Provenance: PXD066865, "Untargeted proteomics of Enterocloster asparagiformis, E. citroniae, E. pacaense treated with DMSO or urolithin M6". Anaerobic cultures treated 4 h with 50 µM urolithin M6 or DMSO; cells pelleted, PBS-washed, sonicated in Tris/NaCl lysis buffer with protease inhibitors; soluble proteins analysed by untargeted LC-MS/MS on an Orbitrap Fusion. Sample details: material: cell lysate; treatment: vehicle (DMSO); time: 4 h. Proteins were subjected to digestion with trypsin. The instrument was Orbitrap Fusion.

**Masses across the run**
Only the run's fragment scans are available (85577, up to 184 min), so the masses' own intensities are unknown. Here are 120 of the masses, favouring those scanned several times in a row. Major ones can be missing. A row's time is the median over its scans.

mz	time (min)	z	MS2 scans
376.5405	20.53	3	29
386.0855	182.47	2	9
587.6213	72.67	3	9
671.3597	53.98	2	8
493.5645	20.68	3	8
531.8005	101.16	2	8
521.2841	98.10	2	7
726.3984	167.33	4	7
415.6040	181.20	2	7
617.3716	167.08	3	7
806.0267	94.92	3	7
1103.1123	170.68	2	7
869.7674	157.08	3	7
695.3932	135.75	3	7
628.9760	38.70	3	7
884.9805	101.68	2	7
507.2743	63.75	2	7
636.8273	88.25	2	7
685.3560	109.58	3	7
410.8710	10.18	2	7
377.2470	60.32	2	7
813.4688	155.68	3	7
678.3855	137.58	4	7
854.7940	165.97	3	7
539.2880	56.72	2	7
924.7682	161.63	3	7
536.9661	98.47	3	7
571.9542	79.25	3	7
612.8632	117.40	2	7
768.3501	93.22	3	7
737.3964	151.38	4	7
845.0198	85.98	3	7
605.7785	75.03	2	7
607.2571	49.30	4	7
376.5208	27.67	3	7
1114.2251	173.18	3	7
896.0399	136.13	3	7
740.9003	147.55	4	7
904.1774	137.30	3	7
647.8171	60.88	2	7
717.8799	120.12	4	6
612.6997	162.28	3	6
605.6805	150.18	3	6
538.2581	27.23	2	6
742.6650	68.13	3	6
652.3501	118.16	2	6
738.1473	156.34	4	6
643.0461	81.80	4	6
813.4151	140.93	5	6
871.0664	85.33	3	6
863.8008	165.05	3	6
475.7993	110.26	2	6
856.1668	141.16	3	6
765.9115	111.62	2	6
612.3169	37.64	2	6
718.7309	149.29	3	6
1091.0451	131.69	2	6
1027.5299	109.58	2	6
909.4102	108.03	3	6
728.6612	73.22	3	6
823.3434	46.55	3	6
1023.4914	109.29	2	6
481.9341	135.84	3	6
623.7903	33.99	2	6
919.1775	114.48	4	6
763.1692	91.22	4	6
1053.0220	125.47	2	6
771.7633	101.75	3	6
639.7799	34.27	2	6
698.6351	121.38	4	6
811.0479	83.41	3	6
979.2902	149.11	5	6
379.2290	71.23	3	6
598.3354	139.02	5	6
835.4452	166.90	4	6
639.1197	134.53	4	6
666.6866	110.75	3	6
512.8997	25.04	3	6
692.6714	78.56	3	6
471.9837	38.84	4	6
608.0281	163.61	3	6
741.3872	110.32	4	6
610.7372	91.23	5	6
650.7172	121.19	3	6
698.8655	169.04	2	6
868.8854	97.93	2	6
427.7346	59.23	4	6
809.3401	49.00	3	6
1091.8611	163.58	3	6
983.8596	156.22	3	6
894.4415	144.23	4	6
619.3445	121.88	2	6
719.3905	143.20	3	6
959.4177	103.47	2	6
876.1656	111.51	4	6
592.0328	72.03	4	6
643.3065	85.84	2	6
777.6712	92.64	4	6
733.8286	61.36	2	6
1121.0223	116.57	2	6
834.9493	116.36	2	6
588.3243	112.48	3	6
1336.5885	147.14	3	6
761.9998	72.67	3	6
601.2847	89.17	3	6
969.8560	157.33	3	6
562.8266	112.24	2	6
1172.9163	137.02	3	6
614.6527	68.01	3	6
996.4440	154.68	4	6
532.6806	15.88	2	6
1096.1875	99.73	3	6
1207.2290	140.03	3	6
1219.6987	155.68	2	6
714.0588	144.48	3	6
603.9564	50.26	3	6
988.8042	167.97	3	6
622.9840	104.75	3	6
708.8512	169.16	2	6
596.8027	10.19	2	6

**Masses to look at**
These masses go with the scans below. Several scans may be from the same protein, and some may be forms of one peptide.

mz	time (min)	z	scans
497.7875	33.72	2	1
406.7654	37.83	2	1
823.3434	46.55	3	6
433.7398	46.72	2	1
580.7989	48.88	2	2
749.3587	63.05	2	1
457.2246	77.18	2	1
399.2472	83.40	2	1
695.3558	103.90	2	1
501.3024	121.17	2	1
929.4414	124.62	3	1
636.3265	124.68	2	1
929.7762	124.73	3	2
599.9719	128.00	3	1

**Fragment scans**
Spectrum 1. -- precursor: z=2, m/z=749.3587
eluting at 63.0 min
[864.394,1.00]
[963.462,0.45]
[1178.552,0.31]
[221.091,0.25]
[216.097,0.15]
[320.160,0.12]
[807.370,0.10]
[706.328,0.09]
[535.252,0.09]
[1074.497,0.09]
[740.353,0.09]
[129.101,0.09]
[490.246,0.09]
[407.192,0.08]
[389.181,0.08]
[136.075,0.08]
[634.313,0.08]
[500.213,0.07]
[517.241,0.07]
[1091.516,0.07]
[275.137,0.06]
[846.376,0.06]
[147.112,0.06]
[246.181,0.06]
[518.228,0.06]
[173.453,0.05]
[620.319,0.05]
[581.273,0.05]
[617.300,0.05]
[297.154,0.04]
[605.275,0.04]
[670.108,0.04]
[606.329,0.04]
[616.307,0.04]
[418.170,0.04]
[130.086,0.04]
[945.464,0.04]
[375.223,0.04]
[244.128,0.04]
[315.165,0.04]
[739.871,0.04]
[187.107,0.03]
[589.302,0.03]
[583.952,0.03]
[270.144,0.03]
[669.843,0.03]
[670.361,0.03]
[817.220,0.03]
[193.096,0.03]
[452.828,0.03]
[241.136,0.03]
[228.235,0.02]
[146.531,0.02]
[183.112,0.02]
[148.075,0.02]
Top hit: YGVSQVGTTDDEVK, 99%
From: ABC transporter, solute-binding protein (CLOSTASPAR_04108, C0D4B4, [Clostridium] asparagiforme)
Peak annotations: 129.10 is y1-H2O, 130.09 is y1-NH3, 136.08 is immonium Y, 147.11 is y1, 187.11 is internal VS, 193.10 is a2, 216.10 is internal SQ, 221.09 is b2, 244.13 is internal GVS, 246.18 is y2, 297.15 is internal VSQ-H2O, 315.17 is internal VSQ, 320.16 is b3, 375.22 is y3, 389.18 is b4-H2O, 407.19 is b4, 490.25 is y4, 517.24 is b5-H2O, 518.23 is b5-NH3, 535.25 is b5, 581.27 is y11-NH3 2+, 605.28 is y5, 616.31 is b6-H2O, 634.31 is b6, 706.33 is y6, 740.35 is precursor-H2O 2+, 807.37 is y7, 846.38 is y8-H2O, 864.39 is y8, 963.46 is y9, 1074.50 is y10-NH3, 1091.52 is y10, 1178.55 is y11

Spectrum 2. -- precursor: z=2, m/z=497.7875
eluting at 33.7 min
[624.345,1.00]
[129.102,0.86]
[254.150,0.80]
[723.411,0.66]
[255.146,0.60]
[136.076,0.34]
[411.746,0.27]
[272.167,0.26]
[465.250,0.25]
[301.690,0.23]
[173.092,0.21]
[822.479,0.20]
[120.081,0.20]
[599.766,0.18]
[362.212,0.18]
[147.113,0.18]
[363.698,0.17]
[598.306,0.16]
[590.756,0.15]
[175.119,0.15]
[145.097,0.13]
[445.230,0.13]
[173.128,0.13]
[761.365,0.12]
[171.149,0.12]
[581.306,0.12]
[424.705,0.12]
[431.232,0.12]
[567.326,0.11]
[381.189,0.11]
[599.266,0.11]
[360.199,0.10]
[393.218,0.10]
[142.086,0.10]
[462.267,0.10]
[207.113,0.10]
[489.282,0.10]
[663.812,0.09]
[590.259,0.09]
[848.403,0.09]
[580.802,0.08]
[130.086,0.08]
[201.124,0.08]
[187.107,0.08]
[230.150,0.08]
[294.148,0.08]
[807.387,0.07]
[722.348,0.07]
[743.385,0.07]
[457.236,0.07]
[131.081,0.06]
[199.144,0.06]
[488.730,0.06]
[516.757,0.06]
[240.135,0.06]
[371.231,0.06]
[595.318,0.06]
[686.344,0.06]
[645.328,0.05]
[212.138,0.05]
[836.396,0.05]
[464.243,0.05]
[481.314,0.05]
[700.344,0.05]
Top hit: ATVVGYTRK, 99%
From: Phenylacetate-coenzyme A ligase (ABID13_003269, A0A3E2VBQ1, Enterocloster citroniae)
Peak annotations: 129.10 is y1-H2O, 130.09 is y1-NH3, 136.08 is immonium Y, 145.10 is a2, 147.11 is y1, 171.15 is internal VV-CO, 173.09 is b2, 173.13 is internal TV-CO, 199.14 is internal VV, 201.12 is internal TV, 254.15 is b3-H2O, 362.21 is y6 2+, 371.23 is b4, 411.75 is y7 2+, 462.27 is y8 2+, 489.28 is precursor-NH3 2+, 567.33 is y4, 624.35 is y5, 723.41 is y6, 822.48 is y7

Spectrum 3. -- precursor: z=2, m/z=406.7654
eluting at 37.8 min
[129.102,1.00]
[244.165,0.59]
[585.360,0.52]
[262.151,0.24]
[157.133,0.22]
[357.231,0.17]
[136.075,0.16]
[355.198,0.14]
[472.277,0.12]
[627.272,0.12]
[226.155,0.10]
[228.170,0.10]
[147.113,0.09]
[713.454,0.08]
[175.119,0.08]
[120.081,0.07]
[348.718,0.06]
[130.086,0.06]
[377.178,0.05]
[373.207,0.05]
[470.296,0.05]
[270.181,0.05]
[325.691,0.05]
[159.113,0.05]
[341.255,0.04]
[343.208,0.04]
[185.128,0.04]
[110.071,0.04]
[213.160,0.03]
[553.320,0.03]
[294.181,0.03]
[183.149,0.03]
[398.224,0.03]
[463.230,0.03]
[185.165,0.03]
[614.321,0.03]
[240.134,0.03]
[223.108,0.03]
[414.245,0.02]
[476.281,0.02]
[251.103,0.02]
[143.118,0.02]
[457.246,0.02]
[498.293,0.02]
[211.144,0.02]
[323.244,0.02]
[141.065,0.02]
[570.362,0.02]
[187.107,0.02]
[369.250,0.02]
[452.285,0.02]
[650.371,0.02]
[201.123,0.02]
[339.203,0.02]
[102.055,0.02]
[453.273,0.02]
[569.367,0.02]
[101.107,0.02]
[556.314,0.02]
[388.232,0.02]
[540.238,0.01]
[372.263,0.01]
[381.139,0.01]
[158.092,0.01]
Top hit: VKLVEPK, 99%
From: Phenylacetate-coenzyme A ligase (ABID13_003269, A0A3E2VBQ1, Enterocloster citroniae)
Peak annotations: 101.11 is immonium K, 102.06 is immonium E, 129.10 is y1-H2O, 130.09 is y1-NH3, 147.11 is y1, 185.17 is internal LV-CO, 211.14 is b2-NH3, 213.16 is internal LV, 226.16 is y2-H2O, 228.17 is b2, 244.17 is y2, 323.24 is b3-H2O, 341.26 is b3, 348.72 is y6-NH3 2+, 355.20 is y3-H2O, 357.23 is y6 2+, 373.21 is y3, 470.30 is internal KLVE, 472.28 is y4, 569.37 is b5, 585.36 is y5, 713.45 is y6

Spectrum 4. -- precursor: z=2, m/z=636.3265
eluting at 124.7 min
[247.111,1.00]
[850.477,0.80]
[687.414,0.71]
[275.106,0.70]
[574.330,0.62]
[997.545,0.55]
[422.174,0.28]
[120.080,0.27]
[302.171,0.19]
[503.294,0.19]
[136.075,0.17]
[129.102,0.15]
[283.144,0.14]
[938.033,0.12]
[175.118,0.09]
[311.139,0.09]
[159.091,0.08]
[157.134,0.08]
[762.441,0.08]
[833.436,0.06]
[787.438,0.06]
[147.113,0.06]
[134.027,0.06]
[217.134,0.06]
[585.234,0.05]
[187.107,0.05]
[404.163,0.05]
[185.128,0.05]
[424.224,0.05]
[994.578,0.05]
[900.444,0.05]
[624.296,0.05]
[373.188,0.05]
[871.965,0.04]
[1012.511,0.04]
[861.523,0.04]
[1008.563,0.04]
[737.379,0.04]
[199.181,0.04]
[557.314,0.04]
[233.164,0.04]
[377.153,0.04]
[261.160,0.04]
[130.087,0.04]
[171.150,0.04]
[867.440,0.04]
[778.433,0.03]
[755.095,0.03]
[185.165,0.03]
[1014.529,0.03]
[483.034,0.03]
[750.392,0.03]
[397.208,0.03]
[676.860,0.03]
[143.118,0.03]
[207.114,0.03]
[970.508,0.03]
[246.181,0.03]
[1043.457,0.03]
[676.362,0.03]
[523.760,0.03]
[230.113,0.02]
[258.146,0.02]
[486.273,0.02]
Top hit: C[+58.0055]LFYLANTIR, 90%
From: ABC transporter, solute-binding protein (CLOSTASPAR_04108, C0D4B4, [Clostridium] asparagiforme)
Peak annotations: 120.08 is immonium F, 134.03 is a1, 136.08 is immonium Y, 157.13 is internal LA-CO, 175.12 is y1, 185.13 is internal LA, 233.16 is internal LF-CO, 247.11 is a2, 261.16 is internal LF, 275.11 is b2, 283.14 is internal FY-CO, 311.14 is internal FY, 404.16 is b3-H2O, 422.17 is b3, 424.22 is internal LFY, 503.29 is y4, 574.33 is y5, 585.23 is b4, 687.41 is y6, 850.48 is y7, 997.55 is y8

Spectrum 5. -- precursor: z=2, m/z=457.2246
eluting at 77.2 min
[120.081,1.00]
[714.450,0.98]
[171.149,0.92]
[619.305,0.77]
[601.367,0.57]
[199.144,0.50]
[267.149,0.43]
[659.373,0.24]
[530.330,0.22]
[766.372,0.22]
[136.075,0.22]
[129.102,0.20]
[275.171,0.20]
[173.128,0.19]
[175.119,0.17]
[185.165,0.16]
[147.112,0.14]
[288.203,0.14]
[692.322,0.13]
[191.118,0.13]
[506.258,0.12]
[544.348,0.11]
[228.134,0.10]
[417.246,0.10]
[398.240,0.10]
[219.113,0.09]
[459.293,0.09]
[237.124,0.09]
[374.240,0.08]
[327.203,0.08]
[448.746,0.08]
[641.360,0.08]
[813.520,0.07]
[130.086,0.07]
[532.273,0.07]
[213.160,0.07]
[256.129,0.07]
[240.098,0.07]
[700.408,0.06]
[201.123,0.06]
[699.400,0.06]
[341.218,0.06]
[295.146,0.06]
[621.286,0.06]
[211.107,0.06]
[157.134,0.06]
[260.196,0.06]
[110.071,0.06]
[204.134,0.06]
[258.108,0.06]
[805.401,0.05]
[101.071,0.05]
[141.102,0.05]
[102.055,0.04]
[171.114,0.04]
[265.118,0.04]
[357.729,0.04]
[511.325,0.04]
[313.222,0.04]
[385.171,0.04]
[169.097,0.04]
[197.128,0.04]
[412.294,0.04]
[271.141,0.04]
Top hit: FFSDEIR, 99%
From: Phenylacetate-coenzyme A ligase (ABID13_003269, A0A3E2VBQ1, Enterocloster citroniae)
Peak annotations: 102.06 is immonium E, 120.08 is immonium F, 175.12 is y1, 267.15 is a2, 288.20 is y2, 295.15 is b2, 417.25 is y3, 532.27 is y4, 619.31 is y5, 766.37 is y6

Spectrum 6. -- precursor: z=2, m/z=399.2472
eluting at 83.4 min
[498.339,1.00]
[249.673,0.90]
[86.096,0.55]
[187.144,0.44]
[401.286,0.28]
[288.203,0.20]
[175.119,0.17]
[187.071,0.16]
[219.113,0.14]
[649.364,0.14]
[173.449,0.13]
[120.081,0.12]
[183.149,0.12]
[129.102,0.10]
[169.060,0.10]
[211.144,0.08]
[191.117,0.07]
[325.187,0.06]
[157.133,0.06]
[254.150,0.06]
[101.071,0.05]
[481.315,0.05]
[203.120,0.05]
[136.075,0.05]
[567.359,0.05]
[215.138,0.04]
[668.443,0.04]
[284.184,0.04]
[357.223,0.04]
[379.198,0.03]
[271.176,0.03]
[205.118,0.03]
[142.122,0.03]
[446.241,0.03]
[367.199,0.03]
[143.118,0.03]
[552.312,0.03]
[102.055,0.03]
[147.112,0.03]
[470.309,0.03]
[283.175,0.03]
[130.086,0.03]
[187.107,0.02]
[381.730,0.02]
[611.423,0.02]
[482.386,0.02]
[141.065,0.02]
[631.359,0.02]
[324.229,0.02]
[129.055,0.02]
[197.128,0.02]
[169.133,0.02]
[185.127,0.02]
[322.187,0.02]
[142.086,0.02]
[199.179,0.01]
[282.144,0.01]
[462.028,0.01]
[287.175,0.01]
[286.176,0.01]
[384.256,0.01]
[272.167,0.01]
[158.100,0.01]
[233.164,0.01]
Top hit: EGLPLIR, 50% / EGIPLIR, 50%
I/L variants: identical fragment masses.
From: Phenylacetate-coenzyme A ligase (ABID13_003269, A0A3E2VBQ1, Enterocloster citroniae)
Peak annotations for the first candidate: 86.10 is immonium L/I, 102.06 is a1, 169.06 is b2-H2O, 175.12 is y1, 183.15 is internal LP-CO, 187.07 is b2, 211.14 is internal LP, 249.67 is y4 2+, 271.18 is y2-NH3, 282.14 is b3-H2O, 288.20 is y2, 324.23 is internal LPL, 379.20 is b4-H2O, 384.26 is y3-NH3, 401.29 is y3, 481.32 is y4-NH3, 498.34 is y4, 611.42 is y5, 668.44 is y6

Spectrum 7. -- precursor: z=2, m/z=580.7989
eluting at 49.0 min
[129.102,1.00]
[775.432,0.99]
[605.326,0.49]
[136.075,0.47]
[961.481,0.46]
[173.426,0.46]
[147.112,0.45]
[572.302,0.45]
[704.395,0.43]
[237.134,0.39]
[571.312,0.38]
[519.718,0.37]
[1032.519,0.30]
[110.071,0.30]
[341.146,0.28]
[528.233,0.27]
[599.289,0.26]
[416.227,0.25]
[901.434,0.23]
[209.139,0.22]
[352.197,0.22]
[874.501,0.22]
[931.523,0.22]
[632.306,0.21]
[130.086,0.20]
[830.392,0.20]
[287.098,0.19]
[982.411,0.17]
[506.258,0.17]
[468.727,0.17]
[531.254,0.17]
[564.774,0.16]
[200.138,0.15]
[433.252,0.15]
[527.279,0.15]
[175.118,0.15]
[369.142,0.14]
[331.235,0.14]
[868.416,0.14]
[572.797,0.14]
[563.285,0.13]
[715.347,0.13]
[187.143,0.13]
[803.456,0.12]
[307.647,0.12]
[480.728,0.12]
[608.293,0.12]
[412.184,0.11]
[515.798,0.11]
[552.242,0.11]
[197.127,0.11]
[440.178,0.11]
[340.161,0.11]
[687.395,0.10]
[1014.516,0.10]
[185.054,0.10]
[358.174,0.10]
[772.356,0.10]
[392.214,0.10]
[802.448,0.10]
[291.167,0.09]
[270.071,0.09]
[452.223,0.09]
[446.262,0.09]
Top hit: GGDQAVVKDSGK, 50% / GGDQVAVKDSGK, 15%
These differ by one swap of neighbours.
From: Cyclic-di-AMP phosphodiesterase (ABID13_002162, A0ABV2FWX9, Enterocloster citroniae), if the peptide is right
Peak annotations for the first candidate: 129.10 is y1-H2O, 130.09 is y1-NH3, 147.11 is y1, 291.17 is y3, 528.23 is b6, 803.46 is y8, 931.52 is y9

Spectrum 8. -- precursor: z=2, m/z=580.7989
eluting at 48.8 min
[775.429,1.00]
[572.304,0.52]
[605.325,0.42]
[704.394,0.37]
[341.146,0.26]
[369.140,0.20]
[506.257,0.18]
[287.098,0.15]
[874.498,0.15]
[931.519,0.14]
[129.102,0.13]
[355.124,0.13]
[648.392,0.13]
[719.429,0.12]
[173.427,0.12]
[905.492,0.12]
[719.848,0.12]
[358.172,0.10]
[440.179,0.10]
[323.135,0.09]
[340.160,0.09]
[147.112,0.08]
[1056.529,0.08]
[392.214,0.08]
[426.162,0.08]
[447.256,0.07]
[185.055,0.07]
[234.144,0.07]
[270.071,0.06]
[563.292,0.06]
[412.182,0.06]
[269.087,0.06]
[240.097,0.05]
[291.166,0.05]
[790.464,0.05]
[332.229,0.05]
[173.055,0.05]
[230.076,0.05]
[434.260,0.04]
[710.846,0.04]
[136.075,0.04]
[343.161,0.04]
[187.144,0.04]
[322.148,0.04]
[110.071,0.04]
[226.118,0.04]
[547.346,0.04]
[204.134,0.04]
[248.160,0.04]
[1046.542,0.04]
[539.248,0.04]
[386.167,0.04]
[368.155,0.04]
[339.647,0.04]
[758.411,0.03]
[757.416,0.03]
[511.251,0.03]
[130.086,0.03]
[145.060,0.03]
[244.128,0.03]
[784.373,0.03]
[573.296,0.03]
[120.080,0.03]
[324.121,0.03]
Top hit: GGDQAVVKDSGK, 35% / GGDQVAVKDSGK, 20%
These differ by one swap of neighbours.
From: Cyclic-di-AMP phosphodiesterase (ABID13_002162, A0ABV2FWX9, Enterocloster citroniae), if the peptide is right
Peak annotations for the first candidate: 129.10 is y1-H2O, 130.09 is y1-NH3, 147.11 is y1, 204.13 is y2, 230.08 is b3, 291.17 is y3, 931.52 is y9, 1046.54 is y10

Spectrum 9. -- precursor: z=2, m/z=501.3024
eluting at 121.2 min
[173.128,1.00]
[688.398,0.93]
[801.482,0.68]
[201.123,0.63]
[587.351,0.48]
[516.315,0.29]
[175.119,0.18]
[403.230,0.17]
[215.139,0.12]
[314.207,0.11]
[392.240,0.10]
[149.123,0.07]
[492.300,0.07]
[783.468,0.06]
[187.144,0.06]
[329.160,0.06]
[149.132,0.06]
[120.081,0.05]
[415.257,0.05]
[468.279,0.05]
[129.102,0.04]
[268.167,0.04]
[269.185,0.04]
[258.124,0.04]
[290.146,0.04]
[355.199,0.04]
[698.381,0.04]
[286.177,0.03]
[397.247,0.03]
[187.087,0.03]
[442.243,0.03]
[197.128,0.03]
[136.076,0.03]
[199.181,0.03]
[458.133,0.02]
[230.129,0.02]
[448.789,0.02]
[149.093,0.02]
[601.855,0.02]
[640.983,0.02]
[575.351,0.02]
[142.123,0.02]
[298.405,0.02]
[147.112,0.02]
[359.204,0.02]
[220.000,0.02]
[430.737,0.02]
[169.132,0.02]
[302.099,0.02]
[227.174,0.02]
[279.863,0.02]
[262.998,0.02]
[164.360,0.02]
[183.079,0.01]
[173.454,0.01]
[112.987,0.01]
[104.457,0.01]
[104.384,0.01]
Top hit: SLLTALIDR, 99%
From: Cyclic-di-AMP phosphodiesterase (ABID13_002162, A0ABV2FWX9, Enterocloster citroniae)
Peak annotations: 173.13 is a2, 175.12 is y1, 187.14 is internal LT-CO, 197.13 is internal LT-H2O, 199.18 is internal LL-CO, 201.12 is b2, 215.14 is internal LT, 227.17 is internal LL, 268.17 is internal LTA-H2O, 286.18 is internal LTA, 290.15 is y2, 314.21 is b3, 392.24 is y7-H2O 2+, 397.25 is b4-H2O, 403.23 is y3, 415.26 is b4, 468.28 is b5-H2O, 492.30 is precursor-H2O 2+, 516.32 is y4, 587.35 is y5, 688.40 is y6, 783.47 is y7-H2O, 801.48 is y7

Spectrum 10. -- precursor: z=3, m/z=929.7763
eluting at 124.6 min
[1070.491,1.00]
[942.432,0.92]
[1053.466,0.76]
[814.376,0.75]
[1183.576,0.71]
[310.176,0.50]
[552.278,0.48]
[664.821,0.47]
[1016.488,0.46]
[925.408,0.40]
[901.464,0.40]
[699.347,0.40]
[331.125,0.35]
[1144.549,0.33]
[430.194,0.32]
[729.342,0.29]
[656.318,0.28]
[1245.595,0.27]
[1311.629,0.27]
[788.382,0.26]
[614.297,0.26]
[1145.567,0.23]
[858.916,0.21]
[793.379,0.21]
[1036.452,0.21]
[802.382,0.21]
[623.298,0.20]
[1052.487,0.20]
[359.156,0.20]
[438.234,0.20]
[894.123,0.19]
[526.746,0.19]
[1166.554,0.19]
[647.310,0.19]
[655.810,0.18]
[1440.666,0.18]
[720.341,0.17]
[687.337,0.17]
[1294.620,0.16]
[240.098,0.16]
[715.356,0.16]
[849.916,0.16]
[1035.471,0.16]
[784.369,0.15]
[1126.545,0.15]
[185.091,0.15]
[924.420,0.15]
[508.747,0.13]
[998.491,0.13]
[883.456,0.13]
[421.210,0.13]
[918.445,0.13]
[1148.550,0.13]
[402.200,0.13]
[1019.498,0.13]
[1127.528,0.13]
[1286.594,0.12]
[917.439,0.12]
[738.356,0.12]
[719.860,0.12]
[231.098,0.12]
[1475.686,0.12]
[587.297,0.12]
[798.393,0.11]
Top hit: SGADVKETLDQTTEQLQQDFNQYK at M+1, 99%
From: ABC transporter, solute-binding protein (CLOSTASPAR_04108, C0D4B4, [Clostridium] asparagiforme)
Peak annotations: 231.10 is internal ET, 310.18 is y2, 331.13 is b4, 359.16 is internal TEQ, 402.20 is a5, 421.21 is y3-NH3, 430.19 is b5, 438.23 is y3, 508.75 is b10 2+, 526.75 is y8-H2O 2+, 552.28 is y4, 614.30 is b12-H2O 2+, 623.30 is b12 2+, 647.31 is y10-H2O 2+, 656.32 is y10 2+, 664.82 is b13-H2O 2+, 687.34 is b7, 699.35 is y5, 729.34 is b14-H2O 2+, 738.36 is b14 2+, 788.38 is b8, 793.38 is b15-H2O 2+, 802.38 is b15 2+, 814.38 is y6, 849.92 is b16-H2O 2+, 858.92 is b16 2+, 883.46 is b9-H2O, 901.46 is b9, 924.42 is y7-H2O, 925.41 is y7-NH3, 942.43 is y7, 998.49 is b10-H2O, 1016.49 is b10, 1052.49 is y8-H2O, 1053.47 is y8-NH3, 1070.49 is y8, 1126.55 is b11-H2O, 1127.53 is b11-NH3, 1144.55 is b11, 1166.55 is y9-NH3, 1183.58 is y9, 1245.60 is b12, 1294.62 is y10-NH3, 1311.63 is y10, 1440.67 is y11, 1475.69 is b14

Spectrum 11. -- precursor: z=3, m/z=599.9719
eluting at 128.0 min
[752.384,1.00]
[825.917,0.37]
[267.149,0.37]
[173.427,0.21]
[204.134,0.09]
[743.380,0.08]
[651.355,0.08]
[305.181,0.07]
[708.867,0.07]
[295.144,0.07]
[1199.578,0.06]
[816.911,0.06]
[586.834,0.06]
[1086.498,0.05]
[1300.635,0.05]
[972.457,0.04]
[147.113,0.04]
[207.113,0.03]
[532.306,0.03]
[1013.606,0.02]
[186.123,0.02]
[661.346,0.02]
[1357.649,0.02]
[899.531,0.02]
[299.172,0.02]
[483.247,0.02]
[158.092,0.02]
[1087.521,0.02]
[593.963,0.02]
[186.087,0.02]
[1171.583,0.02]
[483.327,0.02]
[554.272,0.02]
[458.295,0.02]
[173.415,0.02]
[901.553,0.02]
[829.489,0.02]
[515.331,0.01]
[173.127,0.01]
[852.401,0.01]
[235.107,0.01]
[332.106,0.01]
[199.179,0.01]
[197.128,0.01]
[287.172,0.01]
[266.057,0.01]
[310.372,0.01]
Top hit: FFSDEIRELENLTGK, 99%
From: Phenylacetate-coenzyme A ligase (ABID13_003269, A0A3E2VBQ1, Enterocloster citroniae)
Peak annotations: 147.11 is y1, 186.12 is y2-H2O, 204.13 is y2, 207.11 is internal FS-CO, 235.11 is internal FS, 267.15 is a2, 287.17 is y3-H2O, 295.14 is b2, 305.18 is y3, 332.11 is internal SDE, 532.31 is y5, 586.83 is y10 2+, 593.96 is precursor-H2O 3+, 651.36 is y11 2+, 661.35 is y6, 708.87 is y12 2+, 743.38 is y13-H2O 2+, 752.38 is y13 2+, 816.91 is y14-H2O 2+, 825.92 is y14 2+

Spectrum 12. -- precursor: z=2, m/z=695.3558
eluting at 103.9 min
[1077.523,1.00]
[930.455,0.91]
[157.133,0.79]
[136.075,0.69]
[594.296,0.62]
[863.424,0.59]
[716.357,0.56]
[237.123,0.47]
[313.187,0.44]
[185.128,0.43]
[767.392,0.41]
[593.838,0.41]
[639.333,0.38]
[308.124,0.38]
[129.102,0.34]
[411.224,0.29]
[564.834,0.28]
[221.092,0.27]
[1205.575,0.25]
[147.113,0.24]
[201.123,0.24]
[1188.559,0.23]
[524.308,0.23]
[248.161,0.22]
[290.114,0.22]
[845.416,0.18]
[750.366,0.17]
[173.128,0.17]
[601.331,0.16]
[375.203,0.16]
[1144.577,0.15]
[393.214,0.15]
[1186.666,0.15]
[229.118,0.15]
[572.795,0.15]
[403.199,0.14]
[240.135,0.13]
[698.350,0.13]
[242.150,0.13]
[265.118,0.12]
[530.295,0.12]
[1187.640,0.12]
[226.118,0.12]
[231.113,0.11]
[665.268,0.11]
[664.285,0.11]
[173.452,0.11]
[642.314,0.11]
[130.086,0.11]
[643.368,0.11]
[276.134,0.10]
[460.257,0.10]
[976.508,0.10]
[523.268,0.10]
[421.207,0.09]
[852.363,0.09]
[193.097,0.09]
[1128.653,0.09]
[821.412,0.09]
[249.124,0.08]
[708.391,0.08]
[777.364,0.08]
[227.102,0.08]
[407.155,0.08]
Top hit: ALQFYQDLYTK, 99%
From: ABC transporter, solute-binding protein (CLOSTASPAR_04108, C0D4B4, [Clostridium] asparagiforme)
Peak annotations: 129.10 is y1-H2O, 130.09 is y1-NH3, 136.08 is immonium Y, 147.11 is y1, 157.13 is a2, 185.13 is b2, 201.12 is internal DL-CO, 229.12 is internal DL, 237.12 is internal YT-CO, 242.15 is internal LQ, 248.16 is y2, 265.12 is internal YT, 276.13 is internal QF, 313.19 is b3, 393.21 is y3-H2O, 407.16 is internal YQD, 411.22 is y3, 460.26 is b4, 524.31 is y4, 594.30 is y9-H2O 2+, 639.33 is y5, 750.37 is y6-NH3, 767.39 is y6, 930.46 is y7, 1077.52 is y8, 1188.56 is y9-NH3, 1205.58 is y9

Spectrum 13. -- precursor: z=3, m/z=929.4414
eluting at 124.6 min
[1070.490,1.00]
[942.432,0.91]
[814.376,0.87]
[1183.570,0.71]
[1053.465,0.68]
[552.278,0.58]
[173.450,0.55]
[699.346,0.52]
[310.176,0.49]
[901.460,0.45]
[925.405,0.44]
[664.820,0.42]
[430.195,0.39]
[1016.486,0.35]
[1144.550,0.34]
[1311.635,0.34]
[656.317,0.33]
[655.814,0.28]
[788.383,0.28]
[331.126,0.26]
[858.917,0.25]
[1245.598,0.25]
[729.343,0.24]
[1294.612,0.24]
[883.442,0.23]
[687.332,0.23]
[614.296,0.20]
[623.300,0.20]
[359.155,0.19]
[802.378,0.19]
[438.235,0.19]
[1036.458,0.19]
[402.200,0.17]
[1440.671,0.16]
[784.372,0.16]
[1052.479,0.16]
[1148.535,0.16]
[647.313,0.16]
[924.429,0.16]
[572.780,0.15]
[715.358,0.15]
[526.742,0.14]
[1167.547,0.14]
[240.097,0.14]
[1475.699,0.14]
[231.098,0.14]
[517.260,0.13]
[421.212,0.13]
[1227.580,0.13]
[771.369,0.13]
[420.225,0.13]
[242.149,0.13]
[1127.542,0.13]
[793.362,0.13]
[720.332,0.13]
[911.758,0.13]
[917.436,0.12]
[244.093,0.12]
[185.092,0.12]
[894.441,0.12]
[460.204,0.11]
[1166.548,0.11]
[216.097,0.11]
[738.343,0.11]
Top hit: SGADVKETLDQTTEQLQQDFNQYK, 99%
From: ABC transporter, solute-binding protein (CLOSTASPAR_04108, C0D4B4, [Clostridium] asparagiforme)
Peak annotations: 216.10 is b3, 231.10 is internal ET, 242.15 is internal QL, 244.09 is internal DQ, 310.18 is y2, 331.13 is b4, 359.16 is internal TEQ, 402.20 is a5, 420.23 is y3-H2O, 421.21 is y3-NH3, 430.20 is b5, 438.24 is y3, 460.20 is internal QTTE, 526.74 is y8-H2O 2+, 552.28 is y4, 572.78 is b11 2+, 614.30 is b12-H2O 2+, 623.30 is b12 2+, 647.31 is y10-H2O 2+, 656.32 is y10 2+, 664.82 is b13-H2O 2+, 687.33 is b7, 699.35 is y5, 729.34 is b14-H2O 2+, 738.34 is b14 2+, 771.37 is y12 2+, 788.38 is b8, 793.36 is b15-H2O 2+, 802.38 is b15 2+, 814.38 is y6, 858.92 is b16 2+, 883.44 is b9-H2O, 901.46 is b9, 924.43 is y7-H2O, 925.41 is y7-NH3, 942.43 is y7, 1016.49 is b10, 1052.48 is y8-H2O, 1053.47 is y8-NH3, 1070.49 is y8, 1144.55 is b11, 1166.55 is y9-NH3, 1167.55 is y9-NH3 isotope, 1183.57 is y9, 1227.58 is b12-H2O, 1245.60 is b12, 1294.61 is y10-NH3, 1311.64 is y10, 1440.67 is y11, 1475.70 is b14

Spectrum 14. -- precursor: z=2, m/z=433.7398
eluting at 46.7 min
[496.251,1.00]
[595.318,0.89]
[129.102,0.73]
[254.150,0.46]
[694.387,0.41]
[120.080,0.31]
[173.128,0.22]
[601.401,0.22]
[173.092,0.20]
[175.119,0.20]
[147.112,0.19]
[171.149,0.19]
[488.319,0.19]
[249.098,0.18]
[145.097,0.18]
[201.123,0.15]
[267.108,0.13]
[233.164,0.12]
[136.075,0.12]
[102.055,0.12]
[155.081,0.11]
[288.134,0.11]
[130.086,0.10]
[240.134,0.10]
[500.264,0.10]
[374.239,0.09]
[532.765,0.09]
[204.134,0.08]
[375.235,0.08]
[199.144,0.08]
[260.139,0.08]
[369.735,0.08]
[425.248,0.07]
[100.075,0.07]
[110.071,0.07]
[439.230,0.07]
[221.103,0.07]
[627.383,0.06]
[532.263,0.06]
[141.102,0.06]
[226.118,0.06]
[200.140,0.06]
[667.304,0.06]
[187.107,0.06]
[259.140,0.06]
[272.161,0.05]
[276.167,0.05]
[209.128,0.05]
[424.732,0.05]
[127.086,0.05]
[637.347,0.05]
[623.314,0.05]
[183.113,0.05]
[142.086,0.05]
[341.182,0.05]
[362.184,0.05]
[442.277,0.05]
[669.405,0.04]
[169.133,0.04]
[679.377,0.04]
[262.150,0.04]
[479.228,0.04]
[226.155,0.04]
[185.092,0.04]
Relative to scan 2, this peptide measures about 128.10 Da lighter. Shared peaks include that scan's b2. Moved by the same mass: that scan's y4 to 439.23 (y3 here), y5 to 496.25 (y4 here), y6 to 595.32 (y5 here), y7 to 694.39 (y6 here).
Top hit: ATVVGYTR, 99%
From: Phenylacetate-coenzyme A ligase (ABID13_003269, A0A3E2VBQ1, Enterocloster citroniae)
Peak annotations: 136.08 is immonium Y, 145.10 is a2, 155.08 is b2-H2O, 171.15 is internal VV-CO, 173.09 is b2, 173.13 is internal TV-CO, 175.12 is y1, 183.11 is internal TV-H2O, 199.14 is internal VV, 201.12 is internal TV, 254.15 is b3-H2O, 259.14 is y2-NH3, 272.16 is b3, 276.17 is y2, 424.73 is precursor-H2O 2+, 439.23 is y3, 479.23 is y4-NH3, 496.25 is y4, 595.32 is y5, 694.39 is y6

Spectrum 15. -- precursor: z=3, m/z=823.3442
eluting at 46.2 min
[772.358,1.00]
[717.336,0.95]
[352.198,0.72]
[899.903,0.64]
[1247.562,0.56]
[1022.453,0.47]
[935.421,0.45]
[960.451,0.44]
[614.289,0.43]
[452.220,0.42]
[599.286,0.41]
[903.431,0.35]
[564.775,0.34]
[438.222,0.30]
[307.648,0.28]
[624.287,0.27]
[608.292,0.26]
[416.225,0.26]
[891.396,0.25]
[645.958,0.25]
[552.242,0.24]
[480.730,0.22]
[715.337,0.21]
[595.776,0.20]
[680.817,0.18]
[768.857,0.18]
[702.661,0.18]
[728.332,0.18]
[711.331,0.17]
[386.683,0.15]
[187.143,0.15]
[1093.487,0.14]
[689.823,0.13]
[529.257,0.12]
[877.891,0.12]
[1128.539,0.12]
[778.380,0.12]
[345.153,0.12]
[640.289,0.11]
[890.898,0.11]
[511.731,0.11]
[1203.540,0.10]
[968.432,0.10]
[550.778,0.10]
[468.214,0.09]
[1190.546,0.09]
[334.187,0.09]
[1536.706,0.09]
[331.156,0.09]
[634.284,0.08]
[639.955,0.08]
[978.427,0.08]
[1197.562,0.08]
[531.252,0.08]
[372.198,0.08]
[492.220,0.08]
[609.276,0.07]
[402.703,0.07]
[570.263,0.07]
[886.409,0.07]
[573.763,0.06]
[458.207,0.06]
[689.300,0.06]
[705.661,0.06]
Top hit: not identified

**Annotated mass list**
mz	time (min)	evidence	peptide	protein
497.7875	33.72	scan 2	ATVVGYTRK	Phenylacetate-coenzyme A ligase (A0A3E2VBQ1)
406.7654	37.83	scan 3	VKLVEPK	Phenylacetate-coenzyme A ligase (A0A3E2VBQ1)
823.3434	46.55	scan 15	unknown	-
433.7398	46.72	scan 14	ATVVGYTR	Phenylacetate-coenzyme A ligase (A0A3E2VBQ1)
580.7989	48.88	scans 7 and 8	GGDQAVVKDSGK (only a guess)	Cyclic-di-AMP phosphodiesterase (A0ABV2FWX9), if the peptide is right
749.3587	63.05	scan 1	YGVSQVGTTDDEVK	ABC transporter, solute-binding protein (C0D4B4)
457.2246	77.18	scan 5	FFSDEIR	Phenylacetate-coenzyme A ligase (A0A3E2VBQ1)
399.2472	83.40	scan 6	EGLPLIR (I or L uncertain)	Phenylacetate-coenzyme A ligase (A0A3E2VBQ1)
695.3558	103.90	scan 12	ALQFYQDLYTK	ABC transporter, solute-binding protein (C0D4B4)
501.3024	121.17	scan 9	SLLTALIDR	Cyclic-di-AMP phosphodiesterase (A0ABV2FWX9)
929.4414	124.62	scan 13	SGADVKETLDQTTEQLQQDFNQYK	ABC transporter, solute-binding protein (C0D4B4)
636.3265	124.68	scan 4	C[+58.0055]LFYLANTIR	ABC transporter, solute-binding protein (C0D4B4)
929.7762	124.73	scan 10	SGADVKETLDQTTEQLQQDFNQYK at M+1	ABC transporter, solute-binding protein (C0D4B4)
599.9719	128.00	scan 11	FFSDEIRELENLTGK	Phenylacetate-coenzyme A ligase (A0A3E2VBQ1)

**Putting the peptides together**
- Scans 1, 4, 10, 12 and 13: 4 peptides of ABC transporter, solute-binding protein (CLOSTASPAR_04108, C0D4B4, [Clostridium] asparagiforme). These scans cover residues 276-300, 308-317 and 445-468 of its 468 residues.
- Scans 2, 3, 5, 6, 11 and 14: 6 peptides of Phenylacetate-coenzyme A ligase (ABID13_003269, A0A3E2VBQ1, Enterocloster citroniae). These scans cover residues 97-105, 289-295, 378-392 and 407-413 of its 432 residues.